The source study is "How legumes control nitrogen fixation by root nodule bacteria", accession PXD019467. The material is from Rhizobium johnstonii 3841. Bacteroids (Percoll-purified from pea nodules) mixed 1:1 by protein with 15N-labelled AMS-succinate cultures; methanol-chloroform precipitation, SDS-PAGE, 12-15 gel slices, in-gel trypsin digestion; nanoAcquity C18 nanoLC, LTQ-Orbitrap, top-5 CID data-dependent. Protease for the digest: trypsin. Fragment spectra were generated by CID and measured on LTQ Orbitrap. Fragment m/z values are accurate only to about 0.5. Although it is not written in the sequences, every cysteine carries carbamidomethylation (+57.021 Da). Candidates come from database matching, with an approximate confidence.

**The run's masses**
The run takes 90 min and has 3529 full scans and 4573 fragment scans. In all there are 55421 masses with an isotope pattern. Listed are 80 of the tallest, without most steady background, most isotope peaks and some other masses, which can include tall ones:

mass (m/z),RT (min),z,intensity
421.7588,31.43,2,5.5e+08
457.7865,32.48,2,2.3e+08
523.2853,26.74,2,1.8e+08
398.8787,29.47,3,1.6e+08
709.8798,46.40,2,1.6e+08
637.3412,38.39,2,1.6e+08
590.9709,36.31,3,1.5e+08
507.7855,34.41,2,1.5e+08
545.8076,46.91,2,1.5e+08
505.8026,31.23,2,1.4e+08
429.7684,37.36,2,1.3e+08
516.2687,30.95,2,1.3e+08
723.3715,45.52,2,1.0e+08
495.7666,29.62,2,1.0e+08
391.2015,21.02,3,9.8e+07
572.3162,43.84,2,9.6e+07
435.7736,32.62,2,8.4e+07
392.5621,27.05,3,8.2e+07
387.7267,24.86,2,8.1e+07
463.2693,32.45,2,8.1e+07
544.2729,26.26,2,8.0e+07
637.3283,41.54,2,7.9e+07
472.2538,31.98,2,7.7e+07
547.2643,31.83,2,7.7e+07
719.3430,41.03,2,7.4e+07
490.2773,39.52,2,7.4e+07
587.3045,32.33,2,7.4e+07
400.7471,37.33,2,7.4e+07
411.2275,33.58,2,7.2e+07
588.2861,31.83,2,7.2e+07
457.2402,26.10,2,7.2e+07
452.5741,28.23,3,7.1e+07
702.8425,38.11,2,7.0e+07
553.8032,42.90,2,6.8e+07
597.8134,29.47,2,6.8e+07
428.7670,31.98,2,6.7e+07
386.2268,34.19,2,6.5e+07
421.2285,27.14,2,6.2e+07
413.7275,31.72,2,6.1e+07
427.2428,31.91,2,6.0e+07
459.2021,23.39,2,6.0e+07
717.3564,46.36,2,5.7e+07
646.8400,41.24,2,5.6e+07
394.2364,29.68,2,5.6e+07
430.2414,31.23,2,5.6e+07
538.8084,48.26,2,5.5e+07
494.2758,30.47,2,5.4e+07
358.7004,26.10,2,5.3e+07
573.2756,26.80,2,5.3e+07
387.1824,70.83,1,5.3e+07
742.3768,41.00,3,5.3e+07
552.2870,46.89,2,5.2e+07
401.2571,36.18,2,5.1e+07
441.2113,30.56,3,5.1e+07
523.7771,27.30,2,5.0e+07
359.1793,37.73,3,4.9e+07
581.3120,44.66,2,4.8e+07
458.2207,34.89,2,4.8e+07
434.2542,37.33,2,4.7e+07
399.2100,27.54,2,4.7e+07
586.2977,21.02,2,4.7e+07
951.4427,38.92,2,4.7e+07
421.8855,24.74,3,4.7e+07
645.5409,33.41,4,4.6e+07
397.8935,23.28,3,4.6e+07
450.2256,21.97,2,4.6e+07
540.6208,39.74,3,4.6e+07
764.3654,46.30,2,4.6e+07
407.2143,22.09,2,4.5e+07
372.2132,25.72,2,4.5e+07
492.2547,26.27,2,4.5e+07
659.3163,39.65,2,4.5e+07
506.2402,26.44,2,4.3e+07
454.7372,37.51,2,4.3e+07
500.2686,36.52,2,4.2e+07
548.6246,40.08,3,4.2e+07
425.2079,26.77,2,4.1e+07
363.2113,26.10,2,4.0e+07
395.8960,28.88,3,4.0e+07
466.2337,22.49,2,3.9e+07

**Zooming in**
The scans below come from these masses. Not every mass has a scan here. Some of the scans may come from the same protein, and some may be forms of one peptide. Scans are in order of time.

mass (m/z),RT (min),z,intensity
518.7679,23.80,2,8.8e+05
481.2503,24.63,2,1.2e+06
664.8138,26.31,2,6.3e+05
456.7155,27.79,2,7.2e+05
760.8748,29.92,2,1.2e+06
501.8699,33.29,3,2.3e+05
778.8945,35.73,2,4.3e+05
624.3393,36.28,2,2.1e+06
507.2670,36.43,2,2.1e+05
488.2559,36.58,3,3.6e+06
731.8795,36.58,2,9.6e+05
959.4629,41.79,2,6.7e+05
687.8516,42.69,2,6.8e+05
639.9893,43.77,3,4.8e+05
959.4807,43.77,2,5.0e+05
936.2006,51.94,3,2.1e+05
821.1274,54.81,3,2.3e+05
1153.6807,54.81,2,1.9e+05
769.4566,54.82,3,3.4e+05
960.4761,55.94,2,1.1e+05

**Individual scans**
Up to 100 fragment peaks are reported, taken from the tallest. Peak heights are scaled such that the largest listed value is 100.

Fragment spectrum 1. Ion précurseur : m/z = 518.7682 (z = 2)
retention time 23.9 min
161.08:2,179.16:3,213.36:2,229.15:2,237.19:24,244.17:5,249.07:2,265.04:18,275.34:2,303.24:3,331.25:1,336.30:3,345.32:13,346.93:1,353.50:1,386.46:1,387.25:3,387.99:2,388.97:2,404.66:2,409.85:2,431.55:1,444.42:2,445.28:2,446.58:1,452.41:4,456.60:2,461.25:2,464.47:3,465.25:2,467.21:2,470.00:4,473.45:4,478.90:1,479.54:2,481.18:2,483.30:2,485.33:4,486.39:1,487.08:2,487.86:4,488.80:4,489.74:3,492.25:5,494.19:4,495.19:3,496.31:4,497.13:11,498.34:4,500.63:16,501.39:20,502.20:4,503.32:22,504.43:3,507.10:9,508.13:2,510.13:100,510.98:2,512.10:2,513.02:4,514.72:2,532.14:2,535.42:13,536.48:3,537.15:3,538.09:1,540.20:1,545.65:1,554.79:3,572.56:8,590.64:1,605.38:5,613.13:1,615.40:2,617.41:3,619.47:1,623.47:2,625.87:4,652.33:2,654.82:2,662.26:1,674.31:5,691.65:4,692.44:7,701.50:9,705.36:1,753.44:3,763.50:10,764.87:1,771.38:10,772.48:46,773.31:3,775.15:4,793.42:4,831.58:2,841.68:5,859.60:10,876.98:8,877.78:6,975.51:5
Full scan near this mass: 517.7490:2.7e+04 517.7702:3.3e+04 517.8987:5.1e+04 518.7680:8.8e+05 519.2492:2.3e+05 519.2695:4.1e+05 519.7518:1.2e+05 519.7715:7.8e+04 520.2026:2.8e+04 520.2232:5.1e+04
Annotated peaks: y2 +PK = 244.17; y3 +T = 345.32; y5 +GV = 501.39; y6 +A = 572.56; y7 +E = 701.50; y8 +A = 772.48; b2 +TY = 265.04; b3 +A = 336.30; b7 = 692.44; b8 +T = 793.42; y5-H2O = 483.30; b7-H2O = 674.31; a2 = 237.19; p-H2O++ = 510.13; y5 isotope = 502.20; y8 isotope = 773.31
Peptide candidates:
#1 TYAEAGVTPK: confident, 99%
From: Ribokinase (rbsK1, Q1MFN8)

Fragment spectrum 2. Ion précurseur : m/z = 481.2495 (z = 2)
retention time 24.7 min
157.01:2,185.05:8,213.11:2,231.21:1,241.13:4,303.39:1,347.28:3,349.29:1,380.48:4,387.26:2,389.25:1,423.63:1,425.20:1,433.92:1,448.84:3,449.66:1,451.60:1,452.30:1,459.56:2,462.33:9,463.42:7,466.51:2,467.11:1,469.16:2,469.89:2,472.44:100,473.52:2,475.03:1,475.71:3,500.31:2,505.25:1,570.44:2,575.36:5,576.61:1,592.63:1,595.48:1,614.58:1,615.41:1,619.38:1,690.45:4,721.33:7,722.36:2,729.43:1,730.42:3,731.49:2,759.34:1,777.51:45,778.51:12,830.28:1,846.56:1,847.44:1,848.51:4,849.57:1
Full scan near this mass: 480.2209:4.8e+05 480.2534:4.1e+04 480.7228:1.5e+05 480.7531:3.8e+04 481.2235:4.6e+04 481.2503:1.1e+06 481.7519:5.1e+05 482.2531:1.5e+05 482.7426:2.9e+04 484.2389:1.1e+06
Annotated peaks: y3 +TAR = 347.28; y4 +D = 462.33; y5 +L = 575.36; y6 +D = 690.45; y7 +S = 777.51; y8 +A = 848.51; b2 +IA = 185.05; b4 +SD = 387.26; b5 +L = 500.31; p-H2O++ = 472.44; y7 isotope = 778.51; y8 isotope = 849.57
Peptide candidates:
#1 IASDLDTAR: confident, 99%
From: Xylose isomerase-like TIM barrel domain-containing protein (pRL120025, Q1M578)

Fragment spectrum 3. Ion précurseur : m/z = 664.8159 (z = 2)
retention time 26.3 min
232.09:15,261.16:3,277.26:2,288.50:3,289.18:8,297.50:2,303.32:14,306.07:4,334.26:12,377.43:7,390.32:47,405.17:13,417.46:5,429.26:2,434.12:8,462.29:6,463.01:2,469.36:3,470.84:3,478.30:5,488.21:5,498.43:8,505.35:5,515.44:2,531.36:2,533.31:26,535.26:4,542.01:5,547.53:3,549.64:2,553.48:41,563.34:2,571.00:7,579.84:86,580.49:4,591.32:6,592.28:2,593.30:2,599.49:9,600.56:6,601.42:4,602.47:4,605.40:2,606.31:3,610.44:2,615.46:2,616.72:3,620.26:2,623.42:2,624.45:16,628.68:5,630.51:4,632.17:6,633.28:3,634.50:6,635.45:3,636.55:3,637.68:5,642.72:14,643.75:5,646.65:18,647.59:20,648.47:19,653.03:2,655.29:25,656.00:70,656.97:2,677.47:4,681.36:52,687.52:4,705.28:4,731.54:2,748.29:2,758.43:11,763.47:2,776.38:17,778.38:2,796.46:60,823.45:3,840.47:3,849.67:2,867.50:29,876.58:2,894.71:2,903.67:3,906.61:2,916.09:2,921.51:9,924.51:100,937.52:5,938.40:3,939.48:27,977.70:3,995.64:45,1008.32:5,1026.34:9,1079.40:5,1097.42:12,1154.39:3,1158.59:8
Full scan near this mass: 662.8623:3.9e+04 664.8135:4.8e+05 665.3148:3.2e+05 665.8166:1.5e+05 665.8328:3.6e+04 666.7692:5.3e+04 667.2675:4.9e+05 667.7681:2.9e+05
Annotated peaks: y2 +GR = 232.09; y3 +A = 303.32; y4 +S = 390.32; y5 +Y = 553.48; y6 +A = 624.45; y7 +G = 681.36; y8 +D = 796.46; y9 +A = 867.50; y10 +G = 924.51; y11 +A = 995.64; y11++ = 498.43; y12 +Y = 1158.59; y12++ = 579.84; b3 +VAY = 334.26; b4 +A = 405.17; b5 +G = 462.29; b6 +A = 533.31; b8 +DG = 705.28; b9 +A = 776.38; b10 +Y = 939.48; b11 +S = 1026.34; b12 +A = 1097.42; y8-H2O = 778.38; b6-H2O = 515.44; b9-H2O = 758.43; b10-H2O = 921.51; a6 = 505.35; p-H2O++ = 656.00
Peptide candidates:
#1 VAYAGADGAYSAGR: confident, 99%
From: Quinone oxidoreductase (qor1, Q1MGQ8)

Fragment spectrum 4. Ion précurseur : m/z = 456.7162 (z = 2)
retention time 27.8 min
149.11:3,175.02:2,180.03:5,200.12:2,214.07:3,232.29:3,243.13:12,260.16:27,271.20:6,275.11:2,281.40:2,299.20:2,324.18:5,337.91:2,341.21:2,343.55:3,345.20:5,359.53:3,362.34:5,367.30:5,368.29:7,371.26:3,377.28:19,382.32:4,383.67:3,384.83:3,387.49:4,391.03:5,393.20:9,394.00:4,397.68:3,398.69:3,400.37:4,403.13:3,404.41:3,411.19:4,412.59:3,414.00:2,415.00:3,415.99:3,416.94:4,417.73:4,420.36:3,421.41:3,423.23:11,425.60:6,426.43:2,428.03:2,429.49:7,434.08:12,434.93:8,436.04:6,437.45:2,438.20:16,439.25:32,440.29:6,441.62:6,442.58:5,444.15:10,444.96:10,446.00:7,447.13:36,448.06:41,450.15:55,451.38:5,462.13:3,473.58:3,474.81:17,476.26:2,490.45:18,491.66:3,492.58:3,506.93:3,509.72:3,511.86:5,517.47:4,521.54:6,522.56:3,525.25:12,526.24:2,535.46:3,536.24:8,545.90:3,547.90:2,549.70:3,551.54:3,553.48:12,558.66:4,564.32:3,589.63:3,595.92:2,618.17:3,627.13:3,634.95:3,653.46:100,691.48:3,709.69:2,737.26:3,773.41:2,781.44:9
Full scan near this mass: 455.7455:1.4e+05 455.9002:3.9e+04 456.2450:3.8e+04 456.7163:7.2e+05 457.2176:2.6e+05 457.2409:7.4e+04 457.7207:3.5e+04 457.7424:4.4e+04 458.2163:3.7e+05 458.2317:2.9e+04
Annotated peaks: y3 +SDR = 377.28; y4 +L = 490.45; y5 +Y = 653.46; y6 +Q = 781.44; b2 +MQ = 260.16; b3 +Y = 423.23; b4 +L = 536.24; b2-NH3 = 243.13; p-H2O++ = 448.06
Peptide candidates:
#1 MQYLSDR: fairly confident, 90%
From: Parvulin-like PPIase (RL4297, Q1MB98)

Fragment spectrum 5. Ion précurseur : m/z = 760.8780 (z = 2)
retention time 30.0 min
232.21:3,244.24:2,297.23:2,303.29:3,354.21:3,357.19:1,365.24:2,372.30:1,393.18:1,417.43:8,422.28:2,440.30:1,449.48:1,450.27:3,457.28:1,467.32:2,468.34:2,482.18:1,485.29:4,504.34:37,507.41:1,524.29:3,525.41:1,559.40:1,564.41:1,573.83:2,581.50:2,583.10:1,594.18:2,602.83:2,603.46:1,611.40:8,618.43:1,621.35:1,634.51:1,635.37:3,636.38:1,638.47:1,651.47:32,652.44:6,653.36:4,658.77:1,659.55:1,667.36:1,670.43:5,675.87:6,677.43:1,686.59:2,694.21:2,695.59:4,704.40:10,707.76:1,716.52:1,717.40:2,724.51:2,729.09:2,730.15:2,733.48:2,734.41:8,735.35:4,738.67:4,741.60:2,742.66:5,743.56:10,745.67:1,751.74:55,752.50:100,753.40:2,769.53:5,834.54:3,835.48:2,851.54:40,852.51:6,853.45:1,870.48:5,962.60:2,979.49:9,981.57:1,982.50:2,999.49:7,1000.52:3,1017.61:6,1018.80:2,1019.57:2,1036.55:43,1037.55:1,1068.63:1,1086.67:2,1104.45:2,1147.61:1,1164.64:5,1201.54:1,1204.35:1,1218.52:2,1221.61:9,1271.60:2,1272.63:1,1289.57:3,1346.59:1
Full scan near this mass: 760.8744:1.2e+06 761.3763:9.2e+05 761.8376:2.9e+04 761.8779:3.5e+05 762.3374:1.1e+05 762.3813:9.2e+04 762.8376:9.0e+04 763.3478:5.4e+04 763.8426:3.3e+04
Annotated peaks: y2 +GR = 232.21; y3 +A = 303.29; y5 +SN = 504.34; y6 +F = 651.47; y7 +T = 752.50; y8 +V = 851.54; y9 +Q = 979.49; y10 +G = 1036.55; y11 +Q = 1164.64; y12 +G = 1221.61; y12++ = 611.40; y13++ +E = 675.87; y14++ +G = 704.40; b5 = 485.29; b7 +GQ = 670.43; b8 +V = 769.53; b9 +T = 870.48; b10 +F = 1017.61; b12 +SN = 1218.52; b13 +A = 1289.57; y7-H2O = 734.41; y8-NH3 = 834.54; y10-NH3 = 1019.57; b5-H2O = 467.32; b5-NH3 = 468.34; b6-H2O = 524.29; b10-H2O = 999.49; b13-H2O = 1271.60; y4 or y8-H2O++ = 417.43; p-H2O++ = 751.74; y7 isotope = 753.40; b10 isotope = 1018.80; y10 isotope = 1037.55
Peptide candidates:
#1 IGEGQGQVTFSNAGR: confident, 99%
From: 2-dehydro-3-deoxyphosphooctonate aldolase (kdsA, Q1MH37)

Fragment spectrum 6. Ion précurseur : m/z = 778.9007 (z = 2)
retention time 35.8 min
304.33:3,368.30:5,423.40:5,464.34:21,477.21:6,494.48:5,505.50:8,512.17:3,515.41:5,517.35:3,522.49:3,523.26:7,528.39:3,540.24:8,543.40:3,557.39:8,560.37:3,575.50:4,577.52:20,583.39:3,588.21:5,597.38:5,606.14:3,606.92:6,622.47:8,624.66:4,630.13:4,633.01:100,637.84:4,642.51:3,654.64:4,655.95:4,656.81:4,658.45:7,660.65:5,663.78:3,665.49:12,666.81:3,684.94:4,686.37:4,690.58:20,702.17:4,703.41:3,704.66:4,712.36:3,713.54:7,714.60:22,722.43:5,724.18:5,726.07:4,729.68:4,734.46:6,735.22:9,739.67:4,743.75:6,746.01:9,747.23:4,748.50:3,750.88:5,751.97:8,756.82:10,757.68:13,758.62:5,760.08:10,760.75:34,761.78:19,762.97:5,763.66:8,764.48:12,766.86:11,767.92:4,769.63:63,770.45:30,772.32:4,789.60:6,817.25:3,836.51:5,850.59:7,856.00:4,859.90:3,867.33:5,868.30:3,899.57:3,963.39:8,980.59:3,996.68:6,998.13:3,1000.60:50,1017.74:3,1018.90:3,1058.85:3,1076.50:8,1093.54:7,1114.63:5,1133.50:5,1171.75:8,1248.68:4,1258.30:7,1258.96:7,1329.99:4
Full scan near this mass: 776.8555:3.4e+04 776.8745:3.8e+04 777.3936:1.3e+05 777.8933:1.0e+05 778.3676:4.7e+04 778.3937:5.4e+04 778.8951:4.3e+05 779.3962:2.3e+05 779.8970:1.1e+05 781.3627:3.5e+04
Annotated peaks: y2 +ER = 304.33; y3 +C = 464.34; y5 +LL = 690.58; y6 +V = 789.60; y8 +PN = 1000.60; y9 +N = 1114.63; y10 +G = 1171.75; y12++ +AS = 665.49; b6 = 557.39; b10 = 980.59; y4-NH3 = 560.37; b4-H2O = 368.30; b9-NH3 = 850.59; y4 or y10-H2O++ = 577.52; p-H2O++ = 769.63
Peptide candidates:
#1 LNASGNPNVLLCER: confident, 99%
From: 2-dehydro-3-deoxyphosphooctonate aldolase (kdsA, Q1MH37)

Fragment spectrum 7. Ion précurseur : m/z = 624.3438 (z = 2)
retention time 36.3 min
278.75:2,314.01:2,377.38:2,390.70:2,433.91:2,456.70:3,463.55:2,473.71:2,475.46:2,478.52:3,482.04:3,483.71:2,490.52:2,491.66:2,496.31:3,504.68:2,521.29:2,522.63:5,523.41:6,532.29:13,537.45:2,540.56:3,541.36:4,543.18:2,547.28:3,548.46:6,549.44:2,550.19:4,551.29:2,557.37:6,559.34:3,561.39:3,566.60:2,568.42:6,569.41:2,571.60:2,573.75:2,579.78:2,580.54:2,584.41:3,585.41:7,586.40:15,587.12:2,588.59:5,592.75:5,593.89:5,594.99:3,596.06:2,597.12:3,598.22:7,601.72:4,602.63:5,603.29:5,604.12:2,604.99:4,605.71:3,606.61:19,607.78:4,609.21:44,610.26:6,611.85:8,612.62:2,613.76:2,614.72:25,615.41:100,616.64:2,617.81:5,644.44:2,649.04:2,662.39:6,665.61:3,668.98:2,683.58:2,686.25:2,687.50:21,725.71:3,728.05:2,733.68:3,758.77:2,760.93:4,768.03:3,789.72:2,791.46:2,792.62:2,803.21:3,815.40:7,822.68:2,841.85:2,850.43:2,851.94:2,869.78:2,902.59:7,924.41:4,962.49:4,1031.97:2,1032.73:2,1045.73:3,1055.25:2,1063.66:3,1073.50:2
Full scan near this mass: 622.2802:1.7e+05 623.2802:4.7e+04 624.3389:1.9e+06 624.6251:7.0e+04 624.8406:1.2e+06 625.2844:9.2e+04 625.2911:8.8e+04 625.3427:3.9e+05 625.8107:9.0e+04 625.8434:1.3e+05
Annotated peaks: y5 = 586.40; y6 +T = 687.50; y7 +Q = 815.40; y8 +F = 962.49; y9 +T = 1063.66; y9++ = 532.29; b5 = 561.39; b6 +T = 662.39; y5-H2O = 568.42; p-H2O++ = 615.41
Peptide candidates:
#1 AITFQTPSNIR: fairly confident, 85%
From: Alcohol dehydrogenase 2 (pRL100103, Q1M843)

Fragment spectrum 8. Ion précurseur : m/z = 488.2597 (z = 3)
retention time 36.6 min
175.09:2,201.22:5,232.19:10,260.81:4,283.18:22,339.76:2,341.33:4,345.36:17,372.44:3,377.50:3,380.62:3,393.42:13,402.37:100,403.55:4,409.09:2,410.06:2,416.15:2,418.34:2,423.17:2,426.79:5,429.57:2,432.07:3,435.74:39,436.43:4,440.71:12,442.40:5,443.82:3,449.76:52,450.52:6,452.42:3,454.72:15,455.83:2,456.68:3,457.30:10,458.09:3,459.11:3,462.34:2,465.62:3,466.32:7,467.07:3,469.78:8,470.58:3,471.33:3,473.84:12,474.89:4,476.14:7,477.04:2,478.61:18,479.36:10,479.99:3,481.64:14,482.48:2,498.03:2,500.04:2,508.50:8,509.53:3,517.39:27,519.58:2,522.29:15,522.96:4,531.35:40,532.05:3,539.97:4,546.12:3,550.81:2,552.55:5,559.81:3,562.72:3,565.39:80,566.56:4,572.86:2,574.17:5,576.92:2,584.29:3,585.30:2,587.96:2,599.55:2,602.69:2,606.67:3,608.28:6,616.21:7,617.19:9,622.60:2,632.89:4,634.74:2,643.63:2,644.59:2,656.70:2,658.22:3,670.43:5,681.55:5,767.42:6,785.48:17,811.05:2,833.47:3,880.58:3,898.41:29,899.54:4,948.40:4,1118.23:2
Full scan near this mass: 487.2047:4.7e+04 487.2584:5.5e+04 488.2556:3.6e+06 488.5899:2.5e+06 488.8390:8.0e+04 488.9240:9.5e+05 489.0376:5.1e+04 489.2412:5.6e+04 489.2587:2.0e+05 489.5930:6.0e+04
Annotated peaks: y2 +GR = 232.19; y3 +I = 345.36; y4 +G = 402.37; y5 +Y = 565.39; y5++ = 283.18; y6++ +I = 339.76; y11++ = 632.89; y12++ +P = 681.55; b4 = 442.40; b6 +LD = 670.43; b7 +D = 785.48; b7++ = 393.42; b8 +I = 898.41; b8++ = 449.76; b9++ +Y = 531.35; b10++ +G = 559.81; b7-H2O = 767.42; b8-H2O++ = 440.71; b9-H2O++ = 522.29; y8++ or y12+++ = 454.72; y4 isotope = 403.55; y5 isotope = 566.56; b8 isotope = 899.54
Peptide candidates:
#1 TPDKLDDIYGIGR: confident, 99%
From: Alcohol dehydrogenase 2 (pRL100103, Q1M843)

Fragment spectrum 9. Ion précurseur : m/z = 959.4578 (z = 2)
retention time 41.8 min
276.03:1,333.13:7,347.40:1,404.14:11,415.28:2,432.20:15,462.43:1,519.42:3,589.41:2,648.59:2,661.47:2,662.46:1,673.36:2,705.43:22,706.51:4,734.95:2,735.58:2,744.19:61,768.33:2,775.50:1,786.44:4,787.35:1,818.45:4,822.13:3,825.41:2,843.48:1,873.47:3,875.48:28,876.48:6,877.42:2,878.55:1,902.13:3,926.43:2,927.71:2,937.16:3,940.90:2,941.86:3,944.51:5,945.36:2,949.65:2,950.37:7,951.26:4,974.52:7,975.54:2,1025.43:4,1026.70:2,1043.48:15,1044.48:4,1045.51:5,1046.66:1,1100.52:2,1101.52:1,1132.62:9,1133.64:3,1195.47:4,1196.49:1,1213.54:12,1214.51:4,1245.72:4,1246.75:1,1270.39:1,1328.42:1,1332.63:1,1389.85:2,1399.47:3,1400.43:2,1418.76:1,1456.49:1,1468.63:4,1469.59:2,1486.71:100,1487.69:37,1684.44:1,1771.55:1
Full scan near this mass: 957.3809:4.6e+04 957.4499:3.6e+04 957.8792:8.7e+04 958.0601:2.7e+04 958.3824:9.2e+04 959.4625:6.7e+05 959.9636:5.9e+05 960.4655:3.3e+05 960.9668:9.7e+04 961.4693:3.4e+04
Annotated peaks: y5 = 519.42; y7 +GE = 705.43; y8 +I = 818.45; y9 +G = 875.48; y10 +V = 974.52; y11 +A = 1045.51; y12 +S = 1132.62; y13 +L = 1245.72; y16 +PGS = 1486.71; y16++ = 744.19; y18++ +GV = 822.13; y19++ +C = 902.13; b3 +DCG = 333.13; b4 +V = 432.20; b8 = 786.44; b9 +S = 873.47; b10 +A = 944.51; b11 +V = 1043.48; b12 +G = 1100.52; b13 +I = 1213.54; y16-H2O++ = 734.95; b8-H2O = 768.33; b10-H2O = 926.43; b11-H2O = 1025.43; b13-H2O = 1195.47; a4 = 404.14; y7 isotope = 706.51; b8 isotope = 787.35; y9 isotope = 876.48; b10 isotope = 945.36; y10 isotope = 975.54; b11 isotope = 1044.48; y11 isotope = 1046.66; b12 isotope = 1101.52; y12 isotope = 1133.64; b13-H2O isotope = 1196.49; b13 isotope = 1214.51; y13 isotope = 1246.75; y16 isotope = 1487.69
Peptide candidates:
#1 DCGVPGSLSAVGIGEGDLSK: confident, 99%
From: Alcohol dehydrogenase 2 (pRL100103, Q1M843)

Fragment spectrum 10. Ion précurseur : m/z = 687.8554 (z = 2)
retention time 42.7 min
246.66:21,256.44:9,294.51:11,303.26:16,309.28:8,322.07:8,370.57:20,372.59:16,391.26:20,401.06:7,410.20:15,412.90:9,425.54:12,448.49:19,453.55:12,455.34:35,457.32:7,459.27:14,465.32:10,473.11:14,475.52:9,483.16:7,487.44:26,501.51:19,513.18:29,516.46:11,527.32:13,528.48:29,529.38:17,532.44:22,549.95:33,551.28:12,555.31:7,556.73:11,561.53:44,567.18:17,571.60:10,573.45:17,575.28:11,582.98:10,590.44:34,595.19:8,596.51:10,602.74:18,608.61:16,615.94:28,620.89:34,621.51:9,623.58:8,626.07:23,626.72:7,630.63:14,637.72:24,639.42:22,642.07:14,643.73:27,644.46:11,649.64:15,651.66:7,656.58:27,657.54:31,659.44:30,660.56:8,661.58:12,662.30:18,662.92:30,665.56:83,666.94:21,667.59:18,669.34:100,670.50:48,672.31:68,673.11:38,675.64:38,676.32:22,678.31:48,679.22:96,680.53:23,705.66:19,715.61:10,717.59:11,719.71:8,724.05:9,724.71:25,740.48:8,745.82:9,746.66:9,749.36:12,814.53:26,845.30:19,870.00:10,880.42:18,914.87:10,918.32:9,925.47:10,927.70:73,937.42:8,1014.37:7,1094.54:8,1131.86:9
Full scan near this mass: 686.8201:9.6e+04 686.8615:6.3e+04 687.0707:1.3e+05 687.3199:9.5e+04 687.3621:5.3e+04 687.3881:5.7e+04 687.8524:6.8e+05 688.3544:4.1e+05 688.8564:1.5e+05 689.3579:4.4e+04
Annotated peaks: y5 = 561.53; y7 +GV = 717.59; y9 +PL = 927.70; y11++ +GN = 549.95; b7 = 715.61; b8 +V = 814.53; b5-H2O = 527.32; b5-NH3 = 528.48; y4 or b4 = 448.49; p-H2O++ = 679.22
Peptide candidates:
#1 FEGNPLGVISDAR: fairly confident, 95%
From: Phenazine biosynthesis protein (RL4013, Q1MC29)

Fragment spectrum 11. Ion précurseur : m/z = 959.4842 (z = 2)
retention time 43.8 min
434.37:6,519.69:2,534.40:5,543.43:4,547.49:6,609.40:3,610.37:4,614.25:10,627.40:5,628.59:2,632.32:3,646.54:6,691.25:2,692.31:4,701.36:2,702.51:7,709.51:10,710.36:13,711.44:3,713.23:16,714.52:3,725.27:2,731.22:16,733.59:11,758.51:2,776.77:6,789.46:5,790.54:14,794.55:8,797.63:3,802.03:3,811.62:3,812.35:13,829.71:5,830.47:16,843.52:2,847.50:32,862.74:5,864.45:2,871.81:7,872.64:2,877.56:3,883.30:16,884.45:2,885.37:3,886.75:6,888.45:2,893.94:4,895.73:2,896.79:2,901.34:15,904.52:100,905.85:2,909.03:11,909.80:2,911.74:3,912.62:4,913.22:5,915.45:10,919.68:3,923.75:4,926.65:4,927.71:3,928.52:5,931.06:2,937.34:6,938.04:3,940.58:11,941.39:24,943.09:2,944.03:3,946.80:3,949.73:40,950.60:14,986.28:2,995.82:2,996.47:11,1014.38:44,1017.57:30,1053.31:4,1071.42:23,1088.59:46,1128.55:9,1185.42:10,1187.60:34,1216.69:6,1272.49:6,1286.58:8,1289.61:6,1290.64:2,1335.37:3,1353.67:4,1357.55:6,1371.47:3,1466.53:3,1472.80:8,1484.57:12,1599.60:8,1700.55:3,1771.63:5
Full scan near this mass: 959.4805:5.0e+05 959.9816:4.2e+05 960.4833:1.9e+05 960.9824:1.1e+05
Annotated peaks: y4 = 434.37; y5 +L = 547.49; y6 +V = 646.54; y7 +S = 733.59; y8 +G = 790.54; y9 +G = 847.50; y10 +G = 904.52; y11 +I = 1017.57; y12 +A = 1088.59; y13 +V = 1187.60; y14 +V = 1286.58; y16 +DA = 1472.80; b6 = 632.32; b7 +V = 731.22; b8 +V = 830.47; b9 +A = 901.34; b10 +I = 1014.38; b11 +G = 1071.42; b12 +G = 1128.55; b13 +G = 1185.42; b14 +S = 1272.49; b16 +VL = 1484.57; b17 +D = 1599.60; b6-H2O = 614.25; b7-H2O = 713.23; b8-H2O = 812.35; b9-H2O = 883.30; b10-H2O = 996.47; b15-H2O = 1353.67; b9-H2O isotope = 884.45
Peptide candidates:
#1 ECGVDAVVAIGGGSVLDTAK: confident, 99%
From: Alcohol dehydrogenase 2 (pRL100103, Q1M843)

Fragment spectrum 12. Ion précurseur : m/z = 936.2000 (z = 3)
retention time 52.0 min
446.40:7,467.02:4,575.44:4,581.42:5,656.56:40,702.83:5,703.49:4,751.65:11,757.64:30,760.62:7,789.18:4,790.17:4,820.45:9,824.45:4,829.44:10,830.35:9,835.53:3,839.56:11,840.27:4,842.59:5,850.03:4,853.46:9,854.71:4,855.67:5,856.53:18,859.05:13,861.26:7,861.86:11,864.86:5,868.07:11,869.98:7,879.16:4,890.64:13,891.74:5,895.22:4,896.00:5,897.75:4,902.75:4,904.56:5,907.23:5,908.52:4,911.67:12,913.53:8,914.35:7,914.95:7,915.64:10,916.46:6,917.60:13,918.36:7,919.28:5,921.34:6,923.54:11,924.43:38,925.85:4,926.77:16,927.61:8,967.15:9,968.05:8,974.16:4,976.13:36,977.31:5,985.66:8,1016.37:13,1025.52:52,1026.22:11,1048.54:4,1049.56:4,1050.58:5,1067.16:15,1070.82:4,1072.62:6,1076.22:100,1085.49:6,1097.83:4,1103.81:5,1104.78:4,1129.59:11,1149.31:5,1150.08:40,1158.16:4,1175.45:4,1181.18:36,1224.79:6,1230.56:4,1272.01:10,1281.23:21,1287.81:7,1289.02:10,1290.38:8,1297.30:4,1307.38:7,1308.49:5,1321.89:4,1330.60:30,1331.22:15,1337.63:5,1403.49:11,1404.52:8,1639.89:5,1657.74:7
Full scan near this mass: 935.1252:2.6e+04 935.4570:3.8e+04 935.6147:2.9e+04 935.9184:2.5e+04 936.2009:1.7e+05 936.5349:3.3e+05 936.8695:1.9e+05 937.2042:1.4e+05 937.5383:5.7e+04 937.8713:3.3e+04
Annotated peaks: y4 = 446.40; y6 +PI = 656.56; y7 +T = 757.64; y8 +V = 856.53; y9 +E = 985.66; y10 +S = 1072.62; y11 +G = 1129.59; y13 +GT = 1287.81; y17++ = 829.44; b8 = 824.45; b11 +LLV = 1150.08; b15++ = 760.62; b16++ +G = 789.18; b18++ +TG = 868.07; b19++ +S = 911.67; b20++ +E = 976.13; b21++ +V = 1025.52; b22++ +T = 1076.22; b24++ +PI = 1181.18; b25++ +S = 1224.79; b26++ +I = 1281.23; b27++ +V = 1331.22; y19-H2O++ = 926.77; b15-H2O++ = 751.65; b18-H2O++ = 859.05; b20-H2O++ = 967.15; b22-H2O++ = 1067.16; b17++ or y8-NH3 = 839.56
Peptide candidates:
#1 ATGDRLPLLLVPTTAGTGSEVTPISIVK: confident, 99%
From: Alcohol dehydrogenase 2 (pRL100103, Q1M843)

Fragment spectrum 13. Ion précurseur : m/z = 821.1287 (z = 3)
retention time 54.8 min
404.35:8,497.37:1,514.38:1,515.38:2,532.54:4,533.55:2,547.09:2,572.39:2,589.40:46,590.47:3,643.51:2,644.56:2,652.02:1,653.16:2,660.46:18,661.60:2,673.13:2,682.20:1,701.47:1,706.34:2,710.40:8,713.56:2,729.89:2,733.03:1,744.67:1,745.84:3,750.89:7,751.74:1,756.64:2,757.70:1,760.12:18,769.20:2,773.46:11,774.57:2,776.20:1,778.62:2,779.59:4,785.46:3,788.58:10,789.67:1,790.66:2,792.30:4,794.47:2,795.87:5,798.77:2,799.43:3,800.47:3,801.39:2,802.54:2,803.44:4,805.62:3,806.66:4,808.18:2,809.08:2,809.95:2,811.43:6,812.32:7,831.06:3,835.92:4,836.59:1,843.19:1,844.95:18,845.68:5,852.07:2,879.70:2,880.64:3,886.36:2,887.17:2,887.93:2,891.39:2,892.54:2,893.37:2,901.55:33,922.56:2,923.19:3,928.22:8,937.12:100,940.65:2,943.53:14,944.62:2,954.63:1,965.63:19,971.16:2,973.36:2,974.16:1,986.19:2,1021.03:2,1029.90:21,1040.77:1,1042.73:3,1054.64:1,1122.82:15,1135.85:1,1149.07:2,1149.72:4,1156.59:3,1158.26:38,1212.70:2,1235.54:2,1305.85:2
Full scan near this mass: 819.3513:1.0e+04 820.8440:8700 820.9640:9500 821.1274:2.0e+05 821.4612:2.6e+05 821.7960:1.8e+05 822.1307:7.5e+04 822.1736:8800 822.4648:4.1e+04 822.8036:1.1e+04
Annotated peaks: y3 +WAK = 404.35; y5 +GQ = 589.40; y6 +A = 660.46; y7 +I = 773.46; y9 +GL = 943.53; y10 +V = 1042.73; y19++ = 940.65; b13 = 1305.85; b15++ +GG = 710.40; b16++ +V = 760.12; b17++ +G = 788.58; b18++ +L = 844.95; b19++ +I = 901.55; b20++ +A = 937.12; b21++ +G = 965.63; b22++ +Q = 1029.90; b23++ +W = 1122.82; b24++ +A = 1158.26; y5 isotope = 590.47; y6 isotope = 661.60; y7 isotope = 774.57; y9 isotope = 944.62
Peptide candidates:
#1 VGPQTVLLFHAAAGGVGLIAGQWAK: confident, 99%
From: Quinone oxidoreductase (qor1, Q1MGQ8)

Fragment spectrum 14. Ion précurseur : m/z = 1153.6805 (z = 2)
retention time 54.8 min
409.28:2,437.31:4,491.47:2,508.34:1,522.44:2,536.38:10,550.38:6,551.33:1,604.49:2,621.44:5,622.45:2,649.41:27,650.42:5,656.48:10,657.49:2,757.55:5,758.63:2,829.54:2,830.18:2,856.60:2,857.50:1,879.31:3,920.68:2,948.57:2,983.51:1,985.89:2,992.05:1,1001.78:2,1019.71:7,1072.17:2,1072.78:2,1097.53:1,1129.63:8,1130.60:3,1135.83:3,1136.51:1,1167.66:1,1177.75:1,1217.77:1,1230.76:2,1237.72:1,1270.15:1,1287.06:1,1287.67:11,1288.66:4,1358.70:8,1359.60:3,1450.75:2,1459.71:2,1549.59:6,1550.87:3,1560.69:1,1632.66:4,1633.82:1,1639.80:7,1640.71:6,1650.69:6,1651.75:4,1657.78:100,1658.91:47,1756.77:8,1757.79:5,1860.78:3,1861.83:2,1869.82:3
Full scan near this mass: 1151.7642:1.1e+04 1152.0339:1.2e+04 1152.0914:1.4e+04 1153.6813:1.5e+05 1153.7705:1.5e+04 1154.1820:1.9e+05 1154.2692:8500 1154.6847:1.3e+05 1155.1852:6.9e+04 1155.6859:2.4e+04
Compared with scan 12, this peptide measures about 500.23 Da lighter. The peaks in common include scan 12's y6, y7, y10, y11 and y13. Moved by the same mass: scan 12's b11 to 649.41 (b6 here).
Annotated peaks: y6 = 656.48; y7 +T = 757.55; y10 +SEV = 1072.78; y11 +G = 1129.63; y12 +T = 1230.76; y13 +G = 1287.67; y14 +A = 1358.70; y17 +PTT = 1657.78; y18 +V = 1756.77; y19 +L = 1869.82; b4 = 437.31; b5 +L = 550.38; b6 +V = 649.41; b9 +PTT = 948.57; b10 +A = 1019.71; b15 = 1450.75; b16 +V = 1549.59; b17 +T = 1650.69; b19 +PI = 1860.78; y17-H2O = 1639.80; a6 = 621.44; b5 isotope = 551.33; b6 isotope = 650.42; y6 isotope = 657.49; y7 isotope = 758.63; y11 isotope = 1130.60; y13 isotope = 1288.66; y14 isotope = 1359.60; y17-H2O isotope = 1640.71; b17 isotope = 1651.75; y17 isotope = 1658.91; y18 isotope = 1757.79; b19 isotope = 1861.83
Peptide candidates:
#1 LPLLLVPTTAGTGSEVTPISIVK: confident, 99%
From: Alcohol dehydrogenase 2 (pRL100103, Q1M843)

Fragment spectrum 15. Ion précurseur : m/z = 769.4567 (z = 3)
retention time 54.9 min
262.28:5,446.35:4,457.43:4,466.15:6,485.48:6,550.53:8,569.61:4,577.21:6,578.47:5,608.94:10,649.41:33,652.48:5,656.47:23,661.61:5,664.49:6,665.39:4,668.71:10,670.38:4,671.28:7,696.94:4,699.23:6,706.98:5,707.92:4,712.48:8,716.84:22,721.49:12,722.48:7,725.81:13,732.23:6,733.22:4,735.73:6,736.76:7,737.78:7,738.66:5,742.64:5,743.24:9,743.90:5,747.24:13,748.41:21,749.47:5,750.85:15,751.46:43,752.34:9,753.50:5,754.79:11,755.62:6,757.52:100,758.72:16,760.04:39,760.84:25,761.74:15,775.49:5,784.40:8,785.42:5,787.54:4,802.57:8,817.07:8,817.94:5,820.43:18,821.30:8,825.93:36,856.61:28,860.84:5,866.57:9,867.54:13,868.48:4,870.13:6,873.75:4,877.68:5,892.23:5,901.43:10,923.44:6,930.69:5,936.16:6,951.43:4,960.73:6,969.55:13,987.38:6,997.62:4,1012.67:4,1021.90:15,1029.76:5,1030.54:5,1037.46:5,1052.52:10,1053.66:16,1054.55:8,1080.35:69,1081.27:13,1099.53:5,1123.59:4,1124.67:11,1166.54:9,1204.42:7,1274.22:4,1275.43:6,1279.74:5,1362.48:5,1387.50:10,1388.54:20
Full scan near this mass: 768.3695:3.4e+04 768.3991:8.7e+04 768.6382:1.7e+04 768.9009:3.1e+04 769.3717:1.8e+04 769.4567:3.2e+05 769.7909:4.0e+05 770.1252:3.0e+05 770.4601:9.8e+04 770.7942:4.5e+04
Same neutral mass as scan 14, in a different charge state and at about the same time. The peaks in common include scan 14's b5, b6, y6 and y7.
Annotated peaks: y4 = 446.35; y6 +PI = 656.47; y7 +T = 757.52; y8 +V = 856.61; b5 = 550.53; b6 +V = 649.41; b15++ = 725.81; b16++ +V = 775.49; b17++ +T = 825.93; b22++ = 1080.35; y15-H2O++ = 721.49; y17-H2O++ = 820.43; b13-H2O++ = 608.94; b15-H2O++ = 716.84; b17-H2O++ = 817.07
Peptide candidates:
#1 LPLLLVPTTAGTGSEVTPISIVK: fairly confident, 90%
From: Alcohol dehydrogenase 2 (pRL100103, Q1M843)

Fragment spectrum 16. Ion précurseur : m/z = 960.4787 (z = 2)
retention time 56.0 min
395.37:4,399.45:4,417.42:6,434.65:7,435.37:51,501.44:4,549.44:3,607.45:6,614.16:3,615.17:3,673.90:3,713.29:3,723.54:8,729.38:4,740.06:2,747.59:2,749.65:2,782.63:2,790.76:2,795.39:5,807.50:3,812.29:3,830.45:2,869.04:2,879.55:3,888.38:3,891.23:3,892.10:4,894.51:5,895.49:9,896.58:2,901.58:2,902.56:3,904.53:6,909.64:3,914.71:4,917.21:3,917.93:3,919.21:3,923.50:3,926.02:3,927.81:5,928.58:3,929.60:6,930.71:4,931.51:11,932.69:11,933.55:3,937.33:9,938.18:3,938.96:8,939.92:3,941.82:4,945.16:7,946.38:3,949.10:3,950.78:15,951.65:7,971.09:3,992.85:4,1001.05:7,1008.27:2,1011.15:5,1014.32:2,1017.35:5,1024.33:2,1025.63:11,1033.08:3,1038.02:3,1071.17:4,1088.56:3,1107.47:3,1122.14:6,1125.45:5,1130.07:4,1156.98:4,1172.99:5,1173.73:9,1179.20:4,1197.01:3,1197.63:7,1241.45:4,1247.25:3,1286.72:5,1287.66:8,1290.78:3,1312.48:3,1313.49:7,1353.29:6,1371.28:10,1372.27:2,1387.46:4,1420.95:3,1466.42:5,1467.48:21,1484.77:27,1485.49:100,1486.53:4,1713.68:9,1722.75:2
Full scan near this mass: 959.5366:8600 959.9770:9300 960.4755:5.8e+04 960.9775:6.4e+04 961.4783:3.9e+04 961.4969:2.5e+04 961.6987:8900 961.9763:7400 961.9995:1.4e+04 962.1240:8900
Annotated peaks: y10 = 904.53; y12 +AI = 1088.56; y14 +VV = 1286.72; b9 = 901.58; b16 = 1484.77; b6-H2O = 614.16; b7-H2O = 713.29; p-H2O++ = 950.78
Peptide candidates:
#1 ECGVDAVVAIGGGSVLDTAK picked at isotope +2: tentative, 50%
From: Alcohol dehydrogenase 2 (pRL100103, Q1M843), if the peptide is right

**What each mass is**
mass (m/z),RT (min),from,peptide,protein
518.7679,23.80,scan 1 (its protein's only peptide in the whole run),TYAEAGVTPK,rbsK1 (rests on one peptide)
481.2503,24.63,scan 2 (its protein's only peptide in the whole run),IASDLDTAR,Xylose isomerase-like TIM barrel domain-containing protein (Q1M578) (rests on one peptide)
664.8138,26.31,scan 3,VAYAGADGAYSAGR,qor1
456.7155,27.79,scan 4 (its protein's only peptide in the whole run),MQYLSDR,Parvulin-like PPIase (Q1MB98) (rests on one peptide)
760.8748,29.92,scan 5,IGEGQGQVTFSNAGR,kdsA
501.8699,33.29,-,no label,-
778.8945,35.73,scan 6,LNASGNPNVLLCER,kdsA
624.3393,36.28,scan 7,AITFQTPSNIR,Alcohol dehydrogenase 2 (Q1M843)
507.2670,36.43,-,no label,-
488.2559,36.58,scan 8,TPDKLDDIYGIGR,Alcohol dehydrogenase 2 (Q1M843)
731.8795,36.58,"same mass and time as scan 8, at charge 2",TPDKLDDIYGIGR,Alcohol dehydrogenase 2 (Q1M843)
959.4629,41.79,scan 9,DCGVPGSLSAVGIGEGDLSK,Alcohol dehydrogenase 2 (Q1M843)
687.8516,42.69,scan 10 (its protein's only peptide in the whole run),FEGNPLGVISDAR,Phenazine biosynthesis protein (Q1MC29) (rests on one peptide)
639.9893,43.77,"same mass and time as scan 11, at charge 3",ECGVDAVVAIGGGSVLDTAK,Alcohol dehydrogenase 2 (Q1M843)
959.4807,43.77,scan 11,ECGVDAVVAIGGGSVLDTAK,Alcohol dehydrogenase 2 (Q1M843)
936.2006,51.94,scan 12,ATGDRLPLLLVPTTAGTGSEVTPISIVK,Alcohol dehydrogenase 2 (Q1M843)
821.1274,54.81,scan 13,VGPQTVLLFHAAAGGVGLIAGQWAK,qor1
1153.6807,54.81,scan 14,LPLLLVPTTAGTGSEVTPISIVK,Alcohol dehydrogenase 2 (Q1M843)
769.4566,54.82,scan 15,LPLLLVPTTAGTGSEVTPISIVK,Alcohol dehydrogenase 2 (Q1M843)
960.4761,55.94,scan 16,ECGVDAVVAIGGGSVLDTAK picked at isotope +2 (only a guess),"Alcohol dehydrogenase 2 (Q1M843), if the peptide is right"

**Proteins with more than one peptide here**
- Scans 3 and 13: 2 peptides of Quinone oxidoreductase (qor1, Q1MGQ8). These scans cover residues 87-100 and 139-163 of its 326 residues.
- Scans 5 and 6: 2 peptides of 2-dehydro-3-deoxyphosphooctonate aldolase (kdsA, Q1MH37). These scans cover residues 11-25 and 162-175 of its 281 residues.
- Scans 7, 8, 9, 11, 12, 14 and 15: 6 peptides of Alcohol dehydrogenase 2 (pRL100103, Q1M843). These scans cover residues 2-12, 85-104, 112-152 and 332-351 of its 390 residues. Scan 16 may belong here too.